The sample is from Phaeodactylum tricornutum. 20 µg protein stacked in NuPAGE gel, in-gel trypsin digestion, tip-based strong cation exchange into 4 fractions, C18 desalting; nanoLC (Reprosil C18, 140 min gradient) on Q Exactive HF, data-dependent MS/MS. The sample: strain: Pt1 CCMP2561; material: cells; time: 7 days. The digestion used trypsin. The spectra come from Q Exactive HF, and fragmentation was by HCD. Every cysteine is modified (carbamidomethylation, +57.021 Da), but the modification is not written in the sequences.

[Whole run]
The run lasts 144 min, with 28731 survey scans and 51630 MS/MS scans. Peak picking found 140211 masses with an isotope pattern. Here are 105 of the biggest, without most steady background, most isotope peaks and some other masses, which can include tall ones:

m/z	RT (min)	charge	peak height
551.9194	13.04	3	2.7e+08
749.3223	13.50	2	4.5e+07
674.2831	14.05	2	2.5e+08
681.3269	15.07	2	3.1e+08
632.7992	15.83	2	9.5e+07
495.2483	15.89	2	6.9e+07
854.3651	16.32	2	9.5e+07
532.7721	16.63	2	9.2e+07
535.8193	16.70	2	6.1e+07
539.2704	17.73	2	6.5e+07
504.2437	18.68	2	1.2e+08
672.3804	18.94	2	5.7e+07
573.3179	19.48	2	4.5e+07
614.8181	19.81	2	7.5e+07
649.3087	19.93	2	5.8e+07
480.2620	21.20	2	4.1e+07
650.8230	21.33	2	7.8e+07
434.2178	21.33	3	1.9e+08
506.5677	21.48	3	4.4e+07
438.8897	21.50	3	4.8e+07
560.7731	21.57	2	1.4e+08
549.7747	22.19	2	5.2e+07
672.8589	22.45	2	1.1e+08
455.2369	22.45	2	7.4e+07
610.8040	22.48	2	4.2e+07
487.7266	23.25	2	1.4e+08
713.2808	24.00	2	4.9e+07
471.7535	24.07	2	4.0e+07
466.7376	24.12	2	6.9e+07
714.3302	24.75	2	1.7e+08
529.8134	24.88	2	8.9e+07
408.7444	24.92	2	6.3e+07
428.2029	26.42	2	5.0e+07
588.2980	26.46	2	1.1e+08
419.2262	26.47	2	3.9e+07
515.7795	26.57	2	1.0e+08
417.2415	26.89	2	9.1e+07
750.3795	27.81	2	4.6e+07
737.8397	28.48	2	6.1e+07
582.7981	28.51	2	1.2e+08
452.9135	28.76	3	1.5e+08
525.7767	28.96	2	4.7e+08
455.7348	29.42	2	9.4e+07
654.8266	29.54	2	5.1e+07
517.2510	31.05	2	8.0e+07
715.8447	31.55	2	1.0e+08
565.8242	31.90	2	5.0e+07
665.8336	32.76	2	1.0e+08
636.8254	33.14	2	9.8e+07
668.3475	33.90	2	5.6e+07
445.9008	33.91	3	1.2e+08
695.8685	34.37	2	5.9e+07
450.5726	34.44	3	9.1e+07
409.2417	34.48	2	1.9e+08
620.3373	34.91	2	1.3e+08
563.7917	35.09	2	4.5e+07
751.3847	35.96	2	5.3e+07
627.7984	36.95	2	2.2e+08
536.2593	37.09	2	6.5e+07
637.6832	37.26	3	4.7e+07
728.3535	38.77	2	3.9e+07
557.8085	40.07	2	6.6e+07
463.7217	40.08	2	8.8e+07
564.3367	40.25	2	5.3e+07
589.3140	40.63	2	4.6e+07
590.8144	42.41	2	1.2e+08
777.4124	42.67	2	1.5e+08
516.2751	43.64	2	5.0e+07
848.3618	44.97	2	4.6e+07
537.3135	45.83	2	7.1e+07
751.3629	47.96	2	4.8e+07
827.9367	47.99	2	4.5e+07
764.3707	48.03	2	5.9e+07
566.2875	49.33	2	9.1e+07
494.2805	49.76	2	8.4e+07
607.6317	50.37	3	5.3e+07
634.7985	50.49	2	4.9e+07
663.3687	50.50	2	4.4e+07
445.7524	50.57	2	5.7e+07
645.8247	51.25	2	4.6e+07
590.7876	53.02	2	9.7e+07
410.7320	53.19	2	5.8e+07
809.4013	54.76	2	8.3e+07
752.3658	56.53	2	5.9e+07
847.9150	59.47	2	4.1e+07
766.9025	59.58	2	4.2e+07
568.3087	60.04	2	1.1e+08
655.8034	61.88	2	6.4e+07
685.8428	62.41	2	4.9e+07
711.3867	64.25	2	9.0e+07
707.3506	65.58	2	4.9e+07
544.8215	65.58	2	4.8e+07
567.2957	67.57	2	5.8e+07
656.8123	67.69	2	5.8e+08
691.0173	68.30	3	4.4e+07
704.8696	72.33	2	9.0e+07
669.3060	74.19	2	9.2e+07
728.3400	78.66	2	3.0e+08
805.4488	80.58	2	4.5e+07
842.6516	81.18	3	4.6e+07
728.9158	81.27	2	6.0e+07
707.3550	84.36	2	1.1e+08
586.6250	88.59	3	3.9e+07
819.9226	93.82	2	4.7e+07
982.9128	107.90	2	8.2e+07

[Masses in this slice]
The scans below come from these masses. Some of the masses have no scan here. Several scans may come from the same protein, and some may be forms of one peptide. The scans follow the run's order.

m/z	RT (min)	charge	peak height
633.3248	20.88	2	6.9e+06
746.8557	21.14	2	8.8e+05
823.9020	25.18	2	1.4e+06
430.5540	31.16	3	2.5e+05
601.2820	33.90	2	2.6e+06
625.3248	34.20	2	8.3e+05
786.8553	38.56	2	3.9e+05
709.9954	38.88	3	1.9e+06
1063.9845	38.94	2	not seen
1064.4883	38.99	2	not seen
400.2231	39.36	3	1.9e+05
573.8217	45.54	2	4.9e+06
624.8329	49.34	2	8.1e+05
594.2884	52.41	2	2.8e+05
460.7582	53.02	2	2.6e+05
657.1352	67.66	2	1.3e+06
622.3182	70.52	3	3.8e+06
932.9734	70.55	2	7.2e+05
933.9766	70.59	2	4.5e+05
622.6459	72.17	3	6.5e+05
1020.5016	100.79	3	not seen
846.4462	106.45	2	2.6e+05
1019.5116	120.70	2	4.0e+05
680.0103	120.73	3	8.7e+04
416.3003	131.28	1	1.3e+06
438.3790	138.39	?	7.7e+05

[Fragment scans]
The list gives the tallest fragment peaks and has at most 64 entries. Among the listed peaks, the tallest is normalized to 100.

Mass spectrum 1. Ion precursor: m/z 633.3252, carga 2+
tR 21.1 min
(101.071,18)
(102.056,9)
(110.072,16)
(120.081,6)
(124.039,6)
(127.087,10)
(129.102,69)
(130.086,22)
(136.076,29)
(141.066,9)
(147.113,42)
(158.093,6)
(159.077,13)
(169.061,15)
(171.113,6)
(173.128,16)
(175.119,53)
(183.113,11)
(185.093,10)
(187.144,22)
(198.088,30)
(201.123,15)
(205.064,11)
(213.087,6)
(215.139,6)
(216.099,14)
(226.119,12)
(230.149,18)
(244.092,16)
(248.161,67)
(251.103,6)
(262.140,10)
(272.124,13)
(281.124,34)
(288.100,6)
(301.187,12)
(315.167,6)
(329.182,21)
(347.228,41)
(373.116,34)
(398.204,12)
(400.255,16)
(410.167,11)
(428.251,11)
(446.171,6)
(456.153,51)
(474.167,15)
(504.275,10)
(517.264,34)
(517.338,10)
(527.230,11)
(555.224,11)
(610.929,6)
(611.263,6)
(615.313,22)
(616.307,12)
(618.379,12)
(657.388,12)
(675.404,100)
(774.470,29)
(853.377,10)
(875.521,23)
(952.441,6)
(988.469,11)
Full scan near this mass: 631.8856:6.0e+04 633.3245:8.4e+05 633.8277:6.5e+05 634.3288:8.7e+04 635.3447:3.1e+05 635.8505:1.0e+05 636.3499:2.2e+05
Match: EGGM[Oxidation]TVGTGIVTK
Confidence: 0.99
Protein: Elongation factor Tu, chloroplastic (TufA, B7GA11)
Peak annotations: 102.056 a_1; 129.102 y_1-H2O; 130.086 y_1-NH3; 147.113 y_1; 159.077 a_2; 169.061 b_2-H2O; 171.113 int GI; 173.128 int TV-CO; 183.113 int TV-H2O; 201.123 int TV; 205.064 int GM[Oxidation]; 216.099 a_3; 230.149 y_2-H2O; 244.092 b_3; 248.161 y_2; 315.167 int VGTG; 329.182 int GTGI; 347.228 y_3; 373.116 b_4-H2O; 474.167 b_5-H2O; 517.338 y_5; 618.379 y_6; 657.388 y_7-H2O; 675.404 y_7; 774.470 y_8; 875.521 y_9

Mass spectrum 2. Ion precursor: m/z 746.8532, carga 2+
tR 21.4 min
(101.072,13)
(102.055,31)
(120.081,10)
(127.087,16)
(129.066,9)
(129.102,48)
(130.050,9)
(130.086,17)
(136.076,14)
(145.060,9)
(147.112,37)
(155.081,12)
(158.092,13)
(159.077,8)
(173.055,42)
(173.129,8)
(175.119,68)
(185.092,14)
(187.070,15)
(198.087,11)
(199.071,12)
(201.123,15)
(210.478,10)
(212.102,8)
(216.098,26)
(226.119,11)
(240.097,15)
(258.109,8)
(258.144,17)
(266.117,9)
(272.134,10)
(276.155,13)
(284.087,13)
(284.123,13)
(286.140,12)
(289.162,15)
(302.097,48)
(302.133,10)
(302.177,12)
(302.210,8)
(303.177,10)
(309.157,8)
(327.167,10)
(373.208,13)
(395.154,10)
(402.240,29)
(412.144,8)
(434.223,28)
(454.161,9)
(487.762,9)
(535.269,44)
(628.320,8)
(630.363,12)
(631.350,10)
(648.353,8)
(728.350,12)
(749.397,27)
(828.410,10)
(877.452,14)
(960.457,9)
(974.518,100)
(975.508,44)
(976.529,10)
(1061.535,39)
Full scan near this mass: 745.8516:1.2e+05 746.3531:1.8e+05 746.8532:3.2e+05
Match: not identified
Seems to contain ions of: DGEQSPGATLTSAEK/2 at m/z 745.85, with 147.112 y_1; 173.055 b_2; 276.155 y_2; 302.097 b_3; 434.223 y_4; 535.269 y_5; 648.353 y_6; 974.518 y_10

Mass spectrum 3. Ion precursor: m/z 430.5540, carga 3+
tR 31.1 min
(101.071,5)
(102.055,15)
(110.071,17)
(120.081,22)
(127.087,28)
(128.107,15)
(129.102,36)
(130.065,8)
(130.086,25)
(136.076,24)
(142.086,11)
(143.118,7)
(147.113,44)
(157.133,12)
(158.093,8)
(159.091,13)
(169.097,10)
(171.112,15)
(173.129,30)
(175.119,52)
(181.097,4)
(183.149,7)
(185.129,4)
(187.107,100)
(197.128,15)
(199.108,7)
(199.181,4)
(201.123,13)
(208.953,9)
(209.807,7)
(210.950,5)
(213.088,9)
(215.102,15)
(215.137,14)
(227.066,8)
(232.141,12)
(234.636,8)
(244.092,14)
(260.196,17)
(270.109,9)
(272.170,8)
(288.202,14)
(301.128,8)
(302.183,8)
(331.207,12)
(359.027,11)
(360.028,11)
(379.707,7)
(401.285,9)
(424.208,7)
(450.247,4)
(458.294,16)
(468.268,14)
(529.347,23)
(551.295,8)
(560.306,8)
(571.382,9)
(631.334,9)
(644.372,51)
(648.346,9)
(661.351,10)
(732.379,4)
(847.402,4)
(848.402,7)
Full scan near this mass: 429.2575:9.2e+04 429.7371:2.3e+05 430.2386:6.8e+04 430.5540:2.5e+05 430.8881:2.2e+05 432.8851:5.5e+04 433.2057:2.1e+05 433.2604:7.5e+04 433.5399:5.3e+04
Match: ELTVDTYHVGR
Confidence: 0.99
Protein: Protein heat shock protein (HSP70G, B7GCE9)
Peak annotations: 102.055 a_1; 110.071 imm. H; 136.076 imm. Y; 158.093 y_1-NH3; 175.119 y_1; 215.137 a_2; 232.141 y_2; 234.636 y_4^2; 331.207 y_3; 424.208 y_7^2; 468.268 y_4; 631.334 y_5; 732.379 y_6; 847.402 y_7

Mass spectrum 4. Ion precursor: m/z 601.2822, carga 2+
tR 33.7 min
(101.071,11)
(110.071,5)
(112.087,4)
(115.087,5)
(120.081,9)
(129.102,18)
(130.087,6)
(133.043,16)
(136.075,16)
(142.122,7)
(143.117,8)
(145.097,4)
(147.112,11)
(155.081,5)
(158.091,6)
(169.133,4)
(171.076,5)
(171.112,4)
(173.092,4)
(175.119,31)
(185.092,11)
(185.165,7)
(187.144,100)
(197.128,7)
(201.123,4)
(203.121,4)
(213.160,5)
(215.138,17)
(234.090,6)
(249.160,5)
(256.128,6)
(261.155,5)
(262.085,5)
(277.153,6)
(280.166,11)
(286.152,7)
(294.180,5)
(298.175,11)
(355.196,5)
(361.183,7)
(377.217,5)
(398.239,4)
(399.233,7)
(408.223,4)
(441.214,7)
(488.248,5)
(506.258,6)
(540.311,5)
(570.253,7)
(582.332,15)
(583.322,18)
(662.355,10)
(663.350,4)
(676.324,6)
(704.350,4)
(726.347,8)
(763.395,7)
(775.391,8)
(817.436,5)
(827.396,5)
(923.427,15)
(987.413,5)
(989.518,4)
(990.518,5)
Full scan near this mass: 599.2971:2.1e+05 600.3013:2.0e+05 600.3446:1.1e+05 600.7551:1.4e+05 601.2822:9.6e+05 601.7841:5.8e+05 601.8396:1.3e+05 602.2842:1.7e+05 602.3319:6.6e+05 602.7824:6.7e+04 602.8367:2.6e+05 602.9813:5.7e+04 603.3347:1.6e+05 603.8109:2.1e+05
Match: TICTGVEM[Oxidation]FK
Confidence: 0.99
Protein: Elongation factor Tu, chloroplastic (TufA, B7GA11)
Peak annotations: 120.081 imm. F; 129.102 y_1-H2O; 130.087 y_1-NH3; 133.043 imm. C(cam); 147.112 y_1; 187.144 a_2; 197.128 b_2-H2O; 215.138 b_2; 277.153 y_2-NH3; 294.180 y_2; 377.217 y_3-CH4SO; 441.214 y_3; 506.258 y_4-CH4SO; 570.253 y_4; 726.347 y_6; 763.395 y_7-CH4SO; 827.396 y_7; 923.427 y_8-CH4SO

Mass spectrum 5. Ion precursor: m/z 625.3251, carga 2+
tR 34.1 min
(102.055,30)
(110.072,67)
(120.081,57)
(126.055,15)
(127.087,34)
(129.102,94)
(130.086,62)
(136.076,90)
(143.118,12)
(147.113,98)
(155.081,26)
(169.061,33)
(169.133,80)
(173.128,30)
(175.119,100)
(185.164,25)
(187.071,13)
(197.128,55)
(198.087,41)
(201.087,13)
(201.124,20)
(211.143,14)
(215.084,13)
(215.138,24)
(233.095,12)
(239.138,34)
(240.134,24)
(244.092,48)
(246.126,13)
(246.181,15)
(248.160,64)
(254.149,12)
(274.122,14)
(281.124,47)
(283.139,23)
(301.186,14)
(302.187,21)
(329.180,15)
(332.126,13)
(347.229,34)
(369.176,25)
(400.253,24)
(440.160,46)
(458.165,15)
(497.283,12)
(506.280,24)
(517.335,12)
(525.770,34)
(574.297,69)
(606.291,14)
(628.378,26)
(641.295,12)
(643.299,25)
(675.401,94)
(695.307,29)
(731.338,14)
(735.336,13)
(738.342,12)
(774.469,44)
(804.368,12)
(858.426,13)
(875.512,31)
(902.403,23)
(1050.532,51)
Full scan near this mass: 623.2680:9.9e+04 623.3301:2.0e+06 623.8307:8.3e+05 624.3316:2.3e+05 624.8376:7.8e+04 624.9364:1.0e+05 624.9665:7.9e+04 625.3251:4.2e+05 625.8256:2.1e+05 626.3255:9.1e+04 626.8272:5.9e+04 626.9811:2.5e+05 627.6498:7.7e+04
Relative to scan 1, this peptide measures about 16.00 Da lighter. Shared peaks include that scan's b_3, y_1, y_2, y_3, y_5, y_7, y_8 and y_9.
Match: EGGMTVGTGIVTK
Confidence: 0.99
Protein: Elongation factor Tu, chloroplastic (TufA, B7GA11)
Peak annotations: 102.055 a_1; 129.102 y_1-H2O; 130.086 y_1-NH3; 147.113 y_1; 169.061 b_2-H2O; 187.071 b_2; 244.092 b_3; 248.160 y_2; 301.186 y_6-NH3^2; 329.180 int GTGI; 347.229 y_3; 458.165 b_5-H2O; 517.335 y_5; 675.401 y_7; 774.469 y_8; 875.512 y_9

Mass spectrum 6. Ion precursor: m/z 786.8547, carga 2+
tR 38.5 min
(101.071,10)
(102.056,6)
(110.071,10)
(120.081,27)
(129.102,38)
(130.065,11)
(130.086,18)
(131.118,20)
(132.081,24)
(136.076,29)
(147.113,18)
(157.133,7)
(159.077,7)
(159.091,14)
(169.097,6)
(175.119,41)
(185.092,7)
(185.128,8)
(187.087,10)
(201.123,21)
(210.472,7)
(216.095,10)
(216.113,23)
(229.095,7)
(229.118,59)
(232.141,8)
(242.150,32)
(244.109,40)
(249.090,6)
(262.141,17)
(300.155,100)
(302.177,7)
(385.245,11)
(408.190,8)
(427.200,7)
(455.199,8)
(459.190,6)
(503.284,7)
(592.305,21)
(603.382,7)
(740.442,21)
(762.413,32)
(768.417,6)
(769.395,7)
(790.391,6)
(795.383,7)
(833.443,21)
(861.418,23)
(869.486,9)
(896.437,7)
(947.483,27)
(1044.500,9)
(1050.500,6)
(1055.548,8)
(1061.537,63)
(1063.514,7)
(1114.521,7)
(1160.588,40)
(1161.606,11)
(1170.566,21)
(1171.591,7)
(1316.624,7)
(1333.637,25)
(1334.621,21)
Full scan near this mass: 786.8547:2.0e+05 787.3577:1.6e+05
Match: GWSQAM[Oxidation]TYEQIDK
Confidence: 0.99
Protein: Elongation factor Tu, chloroplastic (TufA, B7GA11)
Peak annotations: 101.071 imm. Q; 102.056 imm. E; 129.102 y_1-H2O; 130.086 y_1-NH3; 136.076 imm. Y; 147.113 y_1; 159.091 imm. W; 216.113 a_2; 244.109 b_2; 262.141 y_2; 459.190 b_4; 503.284 y_4; 795.383 y_6; 896.437 y_7; 1114.521 y_9

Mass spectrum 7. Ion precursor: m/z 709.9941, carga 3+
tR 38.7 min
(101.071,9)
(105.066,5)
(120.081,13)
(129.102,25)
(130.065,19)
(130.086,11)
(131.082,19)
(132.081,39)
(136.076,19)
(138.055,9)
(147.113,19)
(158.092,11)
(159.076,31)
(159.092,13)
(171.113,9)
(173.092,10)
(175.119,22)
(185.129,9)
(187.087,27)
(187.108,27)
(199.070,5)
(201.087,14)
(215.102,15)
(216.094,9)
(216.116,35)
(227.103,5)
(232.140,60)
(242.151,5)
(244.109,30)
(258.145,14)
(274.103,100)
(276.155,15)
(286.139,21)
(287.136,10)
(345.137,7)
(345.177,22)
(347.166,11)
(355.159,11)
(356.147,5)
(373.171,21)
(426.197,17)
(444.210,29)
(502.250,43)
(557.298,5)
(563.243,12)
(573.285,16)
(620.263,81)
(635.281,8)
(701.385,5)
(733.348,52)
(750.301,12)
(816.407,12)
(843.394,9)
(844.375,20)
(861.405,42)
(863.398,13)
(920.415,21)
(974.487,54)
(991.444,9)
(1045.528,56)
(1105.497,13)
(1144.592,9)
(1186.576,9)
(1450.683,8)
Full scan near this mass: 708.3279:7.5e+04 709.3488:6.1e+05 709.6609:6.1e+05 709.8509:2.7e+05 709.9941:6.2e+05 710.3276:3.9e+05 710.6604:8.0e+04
Match: GWSQAM[Oxidation]TYEQIDKAPEEK selected as M+1
Confidence: 0.98
Protein: Elongation factor Tu, chloroplastic (TufA, B7GA11)
Peak annotations: 101.071 imm. Q; 129.102 y_1-H2O; 130.086 y_1-NH3; 136.076 imm. Y; 147.113 y_1; 159.092 imm. W; 216.116 a_2; 244.109 b_2; 258.145 y_2-H2O; 276.155 y_2; 502.250 y_4; 573.285 y_5; 701.385 y_6; 816.407 y_7; 1186.576 y_10; 1450.683 y_12

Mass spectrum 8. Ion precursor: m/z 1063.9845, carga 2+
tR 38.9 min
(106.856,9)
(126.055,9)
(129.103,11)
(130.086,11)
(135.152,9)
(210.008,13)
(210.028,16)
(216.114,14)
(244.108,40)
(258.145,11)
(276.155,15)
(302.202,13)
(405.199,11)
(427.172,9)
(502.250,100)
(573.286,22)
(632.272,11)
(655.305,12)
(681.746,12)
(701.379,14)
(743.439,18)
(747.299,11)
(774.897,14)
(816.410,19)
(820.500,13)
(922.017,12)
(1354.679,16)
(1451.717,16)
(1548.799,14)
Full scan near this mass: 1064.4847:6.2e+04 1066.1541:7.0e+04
Relative to scan 6, this peptide measures about 554.26 Da heavier. Shared peaks include that scan's b_2. Moved by the same mass: that scan's y_1 to 701.379 (y_6 here), y_2 to 816.410 (y_7 here).
Match: GWSQAM[Oxidation]TYEQIDKAPEEK
Confidence: 0.90
Protein: Elongation factor Tu, chloroplastic (TufA, B7GA11)
Peak annotations: 129.103 y_1-H2O; 130.086 y_1-NH3; 216.114 a_2; 244.108 b_2; 258.145 y_2-H2O; 276.155 y_2; 405.199 y_3; 502.250 y_4; 573.286 y_5; 701.379 y_6; 816.410 y_7

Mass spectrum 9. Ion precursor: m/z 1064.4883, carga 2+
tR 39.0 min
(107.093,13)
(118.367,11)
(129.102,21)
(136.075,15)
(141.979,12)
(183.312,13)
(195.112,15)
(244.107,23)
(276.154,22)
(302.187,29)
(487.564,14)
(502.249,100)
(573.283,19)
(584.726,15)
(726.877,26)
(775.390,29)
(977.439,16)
Match: GWSQAM[Oxidation]TYEQIDKAPEEK selected as M+1
Confidence: 0.60
Protein: Elongation factor Tu, chloroplastic (TufA, B7GA11), if the peptide is right
Peak annotations: 129.102 y_1-H2O; 136.075 imm. Y; 244.107 b_2; 276.154 y_2; 502.249 y_4; 573.283 y_5

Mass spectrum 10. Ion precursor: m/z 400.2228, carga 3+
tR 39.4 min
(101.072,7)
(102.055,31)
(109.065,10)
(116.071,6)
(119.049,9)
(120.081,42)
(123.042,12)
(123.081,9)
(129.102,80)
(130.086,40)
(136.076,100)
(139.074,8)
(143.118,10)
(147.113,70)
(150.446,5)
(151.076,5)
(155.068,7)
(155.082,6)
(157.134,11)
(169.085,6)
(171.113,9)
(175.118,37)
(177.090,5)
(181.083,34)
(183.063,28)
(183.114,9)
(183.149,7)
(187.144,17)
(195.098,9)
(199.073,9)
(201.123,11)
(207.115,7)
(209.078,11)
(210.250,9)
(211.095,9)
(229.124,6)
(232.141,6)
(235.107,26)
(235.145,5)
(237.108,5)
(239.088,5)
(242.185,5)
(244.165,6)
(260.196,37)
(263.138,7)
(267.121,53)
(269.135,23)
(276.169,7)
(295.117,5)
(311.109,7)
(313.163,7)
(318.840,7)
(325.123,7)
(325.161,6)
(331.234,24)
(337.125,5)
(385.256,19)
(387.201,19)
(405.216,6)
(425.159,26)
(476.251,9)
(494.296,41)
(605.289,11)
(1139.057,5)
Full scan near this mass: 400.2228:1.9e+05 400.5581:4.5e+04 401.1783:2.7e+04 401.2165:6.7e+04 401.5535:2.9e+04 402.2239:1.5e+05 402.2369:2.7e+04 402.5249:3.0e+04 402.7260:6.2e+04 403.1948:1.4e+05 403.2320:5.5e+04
Match: KFEAEVYALK selected as M+1
Confidence: 0.99
Protein: Elongation factor Tu, chloroplastic (TufA, B7GA11)
Peak annotations: 102.055 imm. E; 120.081 imm. F; 129.102 y_1-H2O; 130.086 y_1-NH3; 136.076 imm. Y; 147.113 y_1; 242.185 y_2-H2O; 260.196 y_2; 276.169 b_2; 331.234 y_3; 387.201 b_3-H2O; 405.216 b_3; 476.251 b_4; 494.296 y_4; 605.289 b_5

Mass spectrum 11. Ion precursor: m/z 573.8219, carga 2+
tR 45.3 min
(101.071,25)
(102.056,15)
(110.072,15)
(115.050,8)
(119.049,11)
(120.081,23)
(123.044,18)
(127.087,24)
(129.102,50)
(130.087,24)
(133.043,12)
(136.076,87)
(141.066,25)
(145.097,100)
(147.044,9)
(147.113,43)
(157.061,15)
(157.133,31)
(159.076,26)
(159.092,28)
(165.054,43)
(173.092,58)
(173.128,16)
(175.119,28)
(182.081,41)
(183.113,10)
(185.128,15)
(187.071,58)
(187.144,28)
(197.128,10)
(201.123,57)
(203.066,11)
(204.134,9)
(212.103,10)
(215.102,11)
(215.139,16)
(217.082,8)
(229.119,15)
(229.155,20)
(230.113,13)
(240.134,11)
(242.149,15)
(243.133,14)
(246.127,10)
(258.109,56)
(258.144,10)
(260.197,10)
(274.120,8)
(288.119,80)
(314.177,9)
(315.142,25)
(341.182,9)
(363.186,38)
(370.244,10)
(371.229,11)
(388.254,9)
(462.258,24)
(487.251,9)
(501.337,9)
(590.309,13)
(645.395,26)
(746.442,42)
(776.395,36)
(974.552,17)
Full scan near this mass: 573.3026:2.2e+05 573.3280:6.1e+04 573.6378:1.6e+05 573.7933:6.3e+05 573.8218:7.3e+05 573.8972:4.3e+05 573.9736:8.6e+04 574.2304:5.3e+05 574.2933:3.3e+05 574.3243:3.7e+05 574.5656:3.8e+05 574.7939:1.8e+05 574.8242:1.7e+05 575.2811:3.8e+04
Match: TADITGSLQLK
Confidence: 0.99
Protein: Elongation factor Tu, chloroplastic (TufA, B7GA11)
Peak annotations: 101.071 imm. Q; 129.102 y_1-H2O; 130.087 y_1-NH3; 145.097 a_2; 147.113 y_1; 173.092 b_2; 240.134 int GSL-H2O; 258.144 int GSL; 260.197 y_2; 288.119 b_3; 370.244 y_3-H2O; 371.229 y_3-NH3; 388.254 y_3; 501.337 y_4; 645.395 y_6; 746.442 y_7; 974.552 y_9
Likely also present: ADALWQVSEK/2 at m/z 573.79, with 187.071 b_2; 258.109 b_3; 363.186 y_3; 462.258 y_4; 776.395 y_6

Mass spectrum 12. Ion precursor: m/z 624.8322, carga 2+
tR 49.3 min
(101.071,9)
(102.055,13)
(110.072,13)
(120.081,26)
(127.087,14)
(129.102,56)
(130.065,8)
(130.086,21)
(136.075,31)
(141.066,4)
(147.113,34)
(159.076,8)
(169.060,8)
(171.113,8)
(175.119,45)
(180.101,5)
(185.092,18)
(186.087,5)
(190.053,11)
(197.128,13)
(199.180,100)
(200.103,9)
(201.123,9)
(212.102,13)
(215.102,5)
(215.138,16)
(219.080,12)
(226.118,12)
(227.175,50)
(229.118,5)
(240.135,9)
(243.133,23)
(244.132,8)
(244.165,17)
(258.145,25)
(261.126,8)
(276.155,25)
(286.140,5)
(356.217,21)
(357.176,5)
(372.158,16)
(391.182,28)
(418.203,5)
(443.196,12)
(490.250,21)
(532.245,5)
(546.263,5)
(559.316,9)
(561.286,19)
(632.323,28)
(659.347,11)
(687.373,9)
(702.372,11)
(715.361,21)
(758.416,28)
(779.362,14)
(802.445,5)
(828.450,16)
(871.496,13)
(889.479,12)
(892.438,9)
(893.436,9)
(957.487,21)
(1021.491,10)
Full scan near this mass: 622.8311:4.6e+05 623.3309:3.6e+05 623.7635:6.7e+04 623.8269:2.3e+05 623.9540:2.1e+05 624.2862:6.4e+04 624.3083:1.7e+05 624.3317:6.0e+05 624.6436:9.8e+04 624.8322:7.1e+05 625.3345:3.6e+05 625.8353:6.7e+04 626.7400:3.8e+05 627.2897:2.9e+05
Match: ILELM[Oxidation]AAVDEK selected as M+1
Confidence: 0.99
Protein: Elongation factor Tu, chloroplastic (TufA, B7GA11)
Peak annotations: 102.055 imm. E; 129.102 y_1-H2O; 130.086 y_1-NH3; 147.113 y_1; 171.113 int AV; 199.180 a_2; 215.102 int VD; 215.138 int LE-CO; 219.080 int M[Oxidation]A; 227.175 b_2; 243.133 int LE; 258.145 y_2-H2O; 261.126 int LM[Oxidation]; 276.155 y_2; 286.140 int AVD; 356.217 b_3; 357.176 int AAVD; 391.182 y_3; 490.250 y_4; 561.286 y_5; 632.323 y_6; 687.373 b_6; 715.361 y_7-CH4SO; 758.416 b_7; 779.362 y_7; 828.450 y_8-CH4SO; 892.438 y_8; 893.436 y_8 M+1; 957.487 y_9-CH4SO; 1021.491 y_9

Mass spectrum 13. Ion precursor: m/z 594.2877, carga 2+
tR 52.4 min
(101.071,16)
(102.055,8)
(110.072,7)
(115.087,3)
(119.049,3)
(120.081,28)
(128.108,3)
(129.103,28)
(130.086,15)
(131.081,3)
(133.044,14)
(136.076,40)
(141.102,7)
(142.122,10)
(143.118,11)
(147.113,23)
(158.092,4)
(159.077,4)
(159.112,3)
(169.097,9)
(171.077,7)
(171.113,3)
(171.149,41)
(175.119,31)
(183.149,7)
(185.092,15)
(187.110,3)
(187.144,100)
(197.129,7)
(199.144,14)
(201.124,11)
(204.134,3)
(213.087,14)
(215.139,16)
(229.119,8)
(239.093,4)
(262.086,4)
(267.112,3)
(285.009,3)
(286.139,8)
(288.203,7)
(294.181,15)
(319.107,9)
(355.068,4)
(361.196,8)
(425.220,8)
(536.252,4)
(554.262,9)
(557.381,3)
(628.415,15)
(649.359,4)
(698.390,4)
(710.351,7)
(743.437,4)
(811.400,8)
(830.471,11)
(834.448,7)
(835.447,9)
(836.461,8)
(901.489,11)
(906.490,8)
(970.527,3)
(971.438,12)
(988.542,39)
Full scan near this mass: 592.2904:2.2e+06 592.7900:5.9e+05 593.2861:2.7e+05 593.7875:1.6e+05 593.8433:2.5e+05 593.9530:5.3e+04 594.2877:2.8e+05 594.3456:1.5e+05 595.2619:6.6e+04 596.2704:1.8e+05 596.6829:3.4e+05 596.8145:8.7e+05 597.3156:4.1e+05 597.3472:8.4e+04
Match: TICTGVEMFK selected as M+2
Confidence: 0.99
Protein: Elongation factor Tu, chloroplastic (TufA, B7GA11)
Peak annotations: 102.055 imm. E; 120.081 imm. F; 129.103 y_1-H2O; 130.086 y_1-NH3; 133.044 imm. C(cam); 147.113 y_1; 187.144 a_2; 197.129 b_2-H2O; 215.139 b_2; 286.139 int GVE; 294.181 y_2; 319.107 int CTG; 425.220 y_3; 536.252 y_4-H2O; 554.262 y_4; 710.351 y_6; 811.400 y_7; 971.438 y_8

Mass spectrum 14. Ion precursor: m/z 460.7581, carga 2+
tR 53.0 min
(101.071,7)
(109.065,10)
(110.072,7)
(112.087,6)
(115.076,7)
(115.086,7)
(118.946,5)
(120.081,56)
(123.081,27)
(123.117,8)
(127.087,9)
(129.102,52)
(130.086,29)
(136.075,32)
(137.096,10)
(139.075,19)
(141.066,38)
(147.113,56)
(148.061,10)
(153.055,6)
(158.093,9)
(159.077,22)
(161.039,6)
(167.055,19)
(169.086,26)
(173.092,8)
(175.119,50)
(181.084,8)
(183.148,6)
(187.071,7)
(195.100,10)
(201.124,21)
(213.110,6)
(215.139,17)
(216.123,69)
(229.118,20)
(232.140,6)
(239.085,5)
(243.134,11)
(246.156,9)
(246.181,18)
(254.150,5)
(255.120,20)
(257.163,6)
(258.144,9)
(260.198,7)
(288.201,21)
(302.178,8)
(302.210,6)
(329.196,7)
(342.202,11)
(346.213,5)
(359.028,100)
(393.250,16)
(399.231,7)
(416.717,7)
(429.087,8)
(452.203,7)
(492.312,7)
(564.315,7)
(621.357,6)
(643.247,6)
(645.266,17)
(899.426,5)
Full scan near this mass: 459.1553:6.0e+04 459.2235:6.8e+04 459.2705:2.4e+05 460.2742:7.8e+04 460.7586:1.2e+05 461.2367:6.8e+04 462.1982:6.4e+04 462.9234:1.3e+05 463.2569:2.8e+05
Match: ADLEVFVK
Confidence: 0.99
Protein: Peptidase M3A/M3B catalytic domain-containing protein (PHATRDRAFT_48190, B7G6A3)
Peak annotations: 120.081 imm. F; 129.102 y_1-H2O; 130.086 y_1-NH3; 147.113 y_1; 159.077 a_2; 187.071 b_2; 246.181 y_2; 302.178 y_5-H2O^2; 342.202 int LEV; 346.213 int VFV; 393.250 y_3; 492.312 y_4; 621.357 y_5

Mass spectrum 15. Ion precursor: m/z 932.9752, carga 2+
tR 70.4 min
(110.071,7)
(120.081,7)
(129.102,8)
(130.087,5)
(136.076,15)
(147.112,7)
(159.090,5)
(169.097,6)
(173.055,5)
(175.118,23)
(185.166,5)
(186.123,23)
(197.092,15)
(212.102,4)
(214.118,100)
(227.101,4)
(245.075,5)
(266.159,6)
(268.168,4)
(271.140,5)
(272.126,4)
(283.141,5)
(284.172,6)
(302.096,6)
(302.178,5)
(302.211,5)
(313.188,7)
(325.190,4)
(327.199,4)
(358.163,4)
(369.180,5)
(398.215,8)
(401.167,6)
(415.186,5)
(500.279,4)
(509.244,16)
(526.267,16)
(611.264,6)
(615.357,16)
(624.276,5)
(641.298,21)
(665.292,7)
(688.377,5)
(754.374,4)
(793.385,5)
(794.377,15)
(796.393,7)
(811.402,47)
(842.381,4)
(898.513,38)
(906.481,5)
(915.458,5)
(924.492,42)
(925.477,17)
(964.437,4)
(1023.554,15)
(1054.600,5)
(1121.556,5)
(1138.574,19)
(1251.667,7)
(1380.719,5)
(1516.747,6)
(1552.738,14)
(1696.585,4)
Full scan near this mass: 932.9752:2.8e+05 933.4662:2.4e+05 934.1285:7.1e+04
Match: VNVGDELDVIGLDQNHK
Confidence: 0.99
Protein: Elongation factor Tu, chloroplastic (TufA, B7GA11)
Peak annotations: 110.071 imm. H; 129.102 y_1-H2O; 130.087 y_1-NH3; 147.112 y_1; 173.055 int GD; 186.123 a_2; 197.092 b_2-NH3; 214.118 b_2; 245.075 int DE; 266.159 y_2-H2O; 271.140 int NVG; 284.172 y_2; 302.096 int GDE; 313.188 b_3; 358.163 int DEL; 398.215 y_3; 401.167 int VGDE; 509.244 y_4-NH3; 526.267 y_4; 624.276 y_5-NH3; 641.298 y_5; 754.374 y_6; 793.385 y_7-H2O; 794.377 y_7-NH3; 811.402 y_7; 842.381 b_8; 906.481 y_8-H2O; 924.492 y_8; 1023.554 y_9; 1121.556 y_10-NH3; 1138.574 y_10; 1251.667 y_11; 1380.719 y_12; 1552.738 y_14

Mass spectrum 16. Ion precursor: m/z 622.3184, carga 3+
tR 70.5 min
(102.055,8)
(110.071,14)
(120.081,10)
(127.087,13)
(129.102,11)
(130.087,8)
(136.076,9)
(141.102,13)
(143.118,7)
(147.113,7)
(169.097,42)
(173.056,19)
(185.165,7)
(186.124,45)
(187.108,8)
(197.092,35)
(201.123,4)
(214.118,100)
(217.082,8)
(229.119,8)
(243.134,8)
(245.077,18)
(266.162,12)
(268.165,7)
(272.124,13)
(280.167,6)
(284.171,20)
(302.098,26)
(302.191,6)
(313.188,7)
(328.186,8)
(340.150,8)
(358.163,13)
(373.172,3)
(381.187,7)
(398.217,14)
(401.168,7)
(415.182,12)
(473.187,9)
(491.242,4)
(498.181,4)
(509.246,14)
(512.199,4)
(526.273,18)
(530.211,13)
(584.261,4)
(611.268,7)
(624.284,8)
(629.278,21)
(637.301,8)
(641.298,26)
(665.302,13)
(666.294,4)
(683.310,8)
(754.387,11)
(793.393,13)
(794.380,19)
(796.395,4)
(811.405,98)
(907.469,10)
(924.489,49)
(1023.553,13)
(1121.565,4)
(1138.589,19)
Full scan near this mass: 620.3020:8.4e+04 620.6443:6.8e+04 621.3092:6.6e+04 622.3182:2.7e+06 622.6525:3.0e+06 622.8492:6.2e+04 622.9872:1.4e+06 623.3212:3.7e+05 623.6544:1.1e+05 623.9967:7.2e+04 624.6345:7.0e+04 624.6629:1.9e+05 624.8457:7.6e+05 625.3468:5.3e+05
The same neutral mass as scan 15, at another charge and at about the same time. Shared peaks include that scan's y_3, y_4, y_5, y_6, y_7, y_8, y_9 and y_10.
Match: VNVGDELDVIGLDQNHK
Confidence: 0.99
Protein: Elongation factor Tu, chloroplastic (TufA, B7GA11)
Peak annotations: 102.055 imm. E; 110.071 imm. H; 129.102 y_1-H2O; 130.087 y_1-NH3; 147.113 y_1; 173.056 int GD; 186.124 a_2; 197.092 b_2-NH3; 201.123 int LD-CO; 214.118 b_2; 217.082 int DE-CO; 229.119 int LD; 243.134 int EL; 245.077 int DE; 266.162 y_2-H2O; 272.124 int VGD; 284.171 y_2; 302.098 int GDE; 313.188 b_3; 328.186 int LDV; 340.150 int DEL-H2O; 358.163 int DEL; 381.187 y_3-NH3; 398.217 y_3; 401.168 int VGDE; 415.182 int GDEL; 473.187 int DELD; 509.246 y_4-NH3; 526.273 y_4; 624.284 y_5-NH3; 641.298 y_5; 754.387 y_6; 793.393 y_7-H2O; 794.380 y_7-NH3; 811.405 y_7; 907.469 y_8-NH3; 924.489 y_8; 1023.553 y_9; 1121.565 y_10-NH3; 1138.589 y_10

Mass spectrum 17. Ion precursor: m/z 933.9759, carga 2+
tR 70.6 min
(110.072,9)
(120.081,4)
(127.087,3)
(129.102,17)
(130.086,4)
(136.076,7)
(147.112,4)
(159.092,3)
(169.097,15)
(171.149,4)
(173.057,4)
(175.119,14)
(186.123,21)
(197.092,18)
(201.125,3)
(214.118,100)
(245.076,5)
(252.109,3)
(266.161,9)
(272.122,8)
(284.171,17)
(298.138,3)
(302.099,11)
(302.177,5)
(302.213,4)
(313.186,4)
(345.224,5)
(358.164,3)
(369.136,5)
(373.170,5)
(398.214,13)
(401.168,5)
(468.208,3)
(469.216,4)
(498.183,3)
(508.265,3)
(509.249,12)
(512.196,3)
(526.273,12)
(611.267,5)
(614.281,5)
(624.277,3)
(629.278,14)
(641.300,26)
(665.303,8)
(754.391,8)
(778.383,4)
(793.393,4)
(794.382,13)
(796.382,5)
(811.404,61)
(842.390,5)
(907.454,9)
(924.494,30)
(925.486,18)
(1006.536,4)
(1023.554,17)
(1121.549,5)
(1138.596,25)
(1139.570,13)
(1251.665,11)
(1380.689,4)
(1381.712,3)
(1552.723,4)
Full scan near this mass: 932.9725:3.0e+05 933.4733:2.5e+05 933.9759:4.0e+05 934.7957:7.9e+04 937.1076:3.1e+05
Match: VNVGDELDVIGLDQNHK selected as M+2
Confidence: 0.99
Protein: Elongation factor Tu, chloroplastic (TufA, B7GA11)
Peak annotations: 110.072 imm. H; 129.102 y_1-H2O; 130.086 y_1-NH3; 147.112 y_1; 173.057 int GD; 186.123 a_2; 197.092 b_2-NH3; 214.118 b_2; 245.076 int DE; 252.109 int NH; 266.161 y_2-H2O; 272.122 int VGD; 284.171 y_2; 302.099 int GDE; 313.186 b_3; 398.214 y_3; 401.168 int VGDE; 468.208 b_5-NH3; 508.265 y_4-H2O; 509.249 y_4-NH3; 526.273 y_4; 614.281 b_6; 624.277 y_5-NH3; 641.300 y_5; 754.391 y_6; 793.393 y_7-H2O; 794.382 y_7-NH3; 811.404 y_7; 842.390 b_8; 907.454 y_8-NH3; 924.494 y_8; 1006.536 y_9-NH3; 1023.554 y_9; 1121.549 y_10-NH3; 1138.596 y_10; 1251.665 y_11

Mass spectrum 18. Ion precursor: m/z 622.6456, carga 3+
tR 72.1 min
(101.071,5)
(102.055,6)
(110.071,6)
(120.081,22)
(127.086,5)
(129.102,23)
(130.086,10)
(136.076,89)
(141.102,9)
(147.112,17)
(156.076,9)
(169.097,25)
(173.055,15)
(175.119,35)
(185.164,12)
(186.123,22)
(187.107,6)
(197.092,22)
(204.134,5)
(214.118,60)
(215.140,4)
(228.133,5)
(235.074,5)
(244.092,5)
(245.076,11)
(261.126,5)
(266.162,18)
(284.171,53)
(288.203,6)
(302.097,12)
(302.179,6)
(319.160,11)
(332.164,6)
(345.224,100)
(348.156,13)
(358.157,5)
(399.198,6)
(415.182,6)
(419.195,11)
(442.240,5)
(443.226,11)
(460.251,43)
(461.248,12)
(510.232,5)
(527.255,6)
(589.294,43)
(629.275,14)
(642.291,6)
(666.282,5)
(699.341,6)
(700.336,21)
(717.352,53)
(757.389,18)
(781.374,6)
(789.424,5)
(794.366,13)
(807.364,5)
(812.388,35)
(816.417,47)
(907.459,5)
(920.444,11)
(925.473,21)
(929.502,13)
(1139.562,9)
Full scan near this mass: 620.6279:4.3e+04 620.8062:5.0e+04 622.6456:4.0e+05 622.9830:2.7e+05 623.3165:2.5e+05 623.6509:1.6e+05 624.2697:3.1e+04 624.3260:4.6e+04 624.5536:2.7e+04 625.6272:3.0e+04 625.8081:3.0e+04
Relative to scan 15, the neutral mass is about 0.98 Da heavier. Recurring here: that scan's b_2, y_1 and y_2. Moved by the same mass: scan 15's y_3 to 399.198, y_4 to 527.255, y_7 to 812.388, y_8 to 925.473, y_10 to 1139.562.
Match: VNVGDELDVIGLDQN[Deamidated]HK
Confidence: 0.99
Protein: Elongation factor Tu, chloroplastic (TufA, B7GA11)
Peak annotations: 101.071 imm. Q; 102.055 imm. E; 110.071 imm. H; 129.102 y_1-H2O; 130.086 y_1-NH3; 147.112 y_1; 186.123 a_2; 197.092 b_2-NH3; 214.118 b_2; 266.162 y_2-H2O; 284.171 y_2; 302.097 int GDE; 358.157 int DEL; 399.198 y_3; 415.182 int GDEL; 510.232 y_4-NH3; 527.255 y_4; 812.388 y_7; 907.459 y_8-H2O; 925.473 y_8; 1139.562 y_10

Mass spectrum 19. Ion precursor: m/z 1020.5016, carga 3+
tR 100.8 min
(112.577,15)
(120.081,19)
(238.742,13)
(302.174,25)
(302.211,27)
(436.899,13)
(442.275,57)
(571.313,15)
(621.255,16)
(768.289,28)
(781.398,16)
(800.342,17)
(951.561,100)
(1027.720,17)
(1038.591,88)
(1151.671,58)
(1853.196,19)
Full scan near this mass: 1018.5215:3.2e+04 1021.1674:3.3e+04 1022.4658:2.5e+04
Match: SGTEM[Oxidation]VM[Oxidation]PGDNTTVDVELISPVALEPGLR
Confidence: 0.90
Protein: Elongation factor Tu, chloroplastic (TufA, B7GA11)
Peak annotations: 442.275 y_4; 571.313 y_5; 621.255 b_6; 768.289 b_7; 951.561 y_9; 1038.591 y_10; 1151.671 y_11

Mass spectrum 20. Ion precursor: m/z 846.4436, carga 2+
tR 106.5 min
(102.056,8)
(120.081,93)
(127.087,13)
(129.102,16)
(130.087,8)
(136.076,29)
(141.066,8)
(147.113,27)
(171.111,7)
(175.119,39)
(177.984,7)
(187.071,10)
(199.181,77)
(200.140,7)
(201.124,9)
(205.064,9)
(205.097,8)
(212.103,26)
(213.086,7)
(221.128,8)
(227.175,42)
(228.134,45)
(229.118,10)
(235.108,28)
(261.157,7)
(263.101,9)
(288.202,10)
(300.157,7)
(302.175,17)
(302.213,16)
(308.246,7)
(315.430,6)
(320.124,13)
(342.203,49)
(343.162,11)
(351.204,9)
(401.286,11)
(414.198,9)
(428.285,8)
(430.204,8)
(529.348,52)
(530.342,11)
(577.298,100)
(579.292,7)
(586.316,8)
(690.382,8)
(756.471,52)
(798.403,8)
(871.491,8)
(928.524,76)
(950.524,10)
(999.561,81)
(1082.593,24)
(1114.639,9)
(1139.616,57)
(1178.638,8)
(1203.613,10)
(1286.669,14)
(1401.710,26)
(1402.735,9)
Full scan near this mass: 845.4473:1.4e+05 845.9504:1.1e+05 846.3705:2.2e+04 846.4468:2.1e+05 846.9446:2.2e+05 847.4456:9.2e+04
Match: LLDFGM[Oxidation]AGDNIGALLR
Confidence: 0.99
Protein: Elongation factor Tu, chloroplastic (TufA, B7GA11)
Peak annotations: 120.081 imm. F; 171.111 int IG; 175.119 y_1; 199.181 a_2; 200.140 int NI-CO; 201.124 int LD-CO; 205.064 int GM[Oxidation]; 205.097 int FG; 227.175 b_2; 228.134 int NI; 229.118 int LD; 235.108 int DF-CO; 263.101 int DF; 288.202 y_2; 320.124 int DFG; 342.203 b_3; 343.162 int DNI; 401.286 y_3; 529.348 y_5; 756.471 y_7; 871.491 y_8; 928.524 y_9; 999.561 y_10; 1082.593 y_11-CH4SO; 1139.616 y_12-CH4SO; 1203.613 y_12; 1401.710 y_14-CH4SO

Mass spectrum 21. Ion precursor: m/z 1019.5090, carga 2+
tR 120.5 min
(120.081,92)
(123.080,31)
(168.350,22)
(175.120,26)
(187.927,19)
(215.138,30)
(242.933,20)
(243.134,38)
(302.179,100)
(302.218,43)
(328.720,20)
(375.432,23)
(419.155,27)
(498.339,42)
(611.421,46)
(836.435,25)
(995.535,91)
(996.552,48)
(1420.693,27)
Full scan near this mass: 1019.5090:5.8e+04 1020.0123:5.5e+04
Match: ELLDFYDFPGDDIPIIR
Confidence: 0.90
Protein: Elongation factor Tu, chloroplastic (TufA, B7GA11)
Peak annotations: 120.081 imm. F; 175.120 y_1; 215.138 a_2; 243.134 b_2; 498.339 y_4; 611.421 y_5; 995.535 y_9; 1420.693 y_12

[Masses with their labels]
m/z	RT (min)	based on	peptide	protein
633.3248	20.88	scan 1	EGGM[Oxidation]TVGTGIVTK	TufA
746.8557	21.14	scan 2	unknown	-
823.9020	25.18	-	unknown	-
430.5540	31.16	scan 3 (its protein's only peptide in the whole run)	ELTVDTYHVGR	HSP70G (rests on one peptide)
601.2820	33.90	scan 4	TICTGVEM[Oxidation]FK	TufA
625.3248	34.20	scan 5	EGGMTVGTGIVTK	TufA
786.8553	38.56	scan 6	GWSQAM[Oxidation]TYEQIDK	TufA
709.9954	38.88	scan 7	GWSQAM[Oxidation]TYEQIDKAPEEK selected as M+1	TufA
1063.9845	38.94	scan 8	GWSQAM[Oxidation]TYEQIDKAPEEK	TufA
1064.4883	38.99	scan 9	GWSQAM[Oxidation]TYEQIDKAPEEK selected as M+1 (uncertain)	TufA, if the peptide is right
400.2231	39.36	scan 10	KFEAEVYALK selected as M+1	TufA
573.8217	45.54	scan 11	TADITGSLQLK	TufA
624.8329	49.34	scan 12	ILELM[Oxidation]AAVDEK selected as M+1	TufA
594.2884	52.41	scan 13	TICTGVEMFK selected as M+2	TufA
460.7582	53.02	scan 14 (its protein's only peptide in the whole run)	ADLEVFVK	Peptidase M3A/M3B catalytic domain-containing protein (B7G6A3) (rests on one peptide)
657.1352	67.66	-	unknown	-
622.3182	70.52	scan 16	VNVGDELDVIGLDQNHK	TufA
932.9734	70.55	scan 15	VNVGDELDVIGLDQNHK	TufA
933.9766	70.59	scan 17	VNVGDELDVIGLDQNHK selected as M+2	TufA
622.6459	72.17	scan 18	VNVGDELDVIGLDQN[Deamidated]HK	TufA
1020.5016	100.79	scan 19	SGTEM[Oxidation]VM[Oxidation]PGDNTTVDVELISPVALEPGLR	TufA
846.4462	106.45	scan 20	LLDFGM[Oxidation]AGDNIGALLR	TufA
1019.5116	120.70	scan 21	ELLDFYDFPGDDIPIIR	TufA
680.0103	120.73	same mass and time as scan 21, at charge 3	ELLDFYDFPGDDIPIIR	TufA
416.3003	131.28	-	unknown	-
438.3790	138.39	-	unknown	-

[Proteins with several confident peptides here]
- Scans 1, 4, 5, 6, 7, 8, 10, 11, 12, 13, 15, 16, 17, 18, 19, 20 and 21: 11 peptides of Elongation factor Tu, chloroplastic (TufA, B7GA11). These scans cover residues 70-87, 186-202, 221-231, 269-295, 297-312, 336-345, 367-406 and 411-423 of its 426 residues. Scan 9 may belong here too.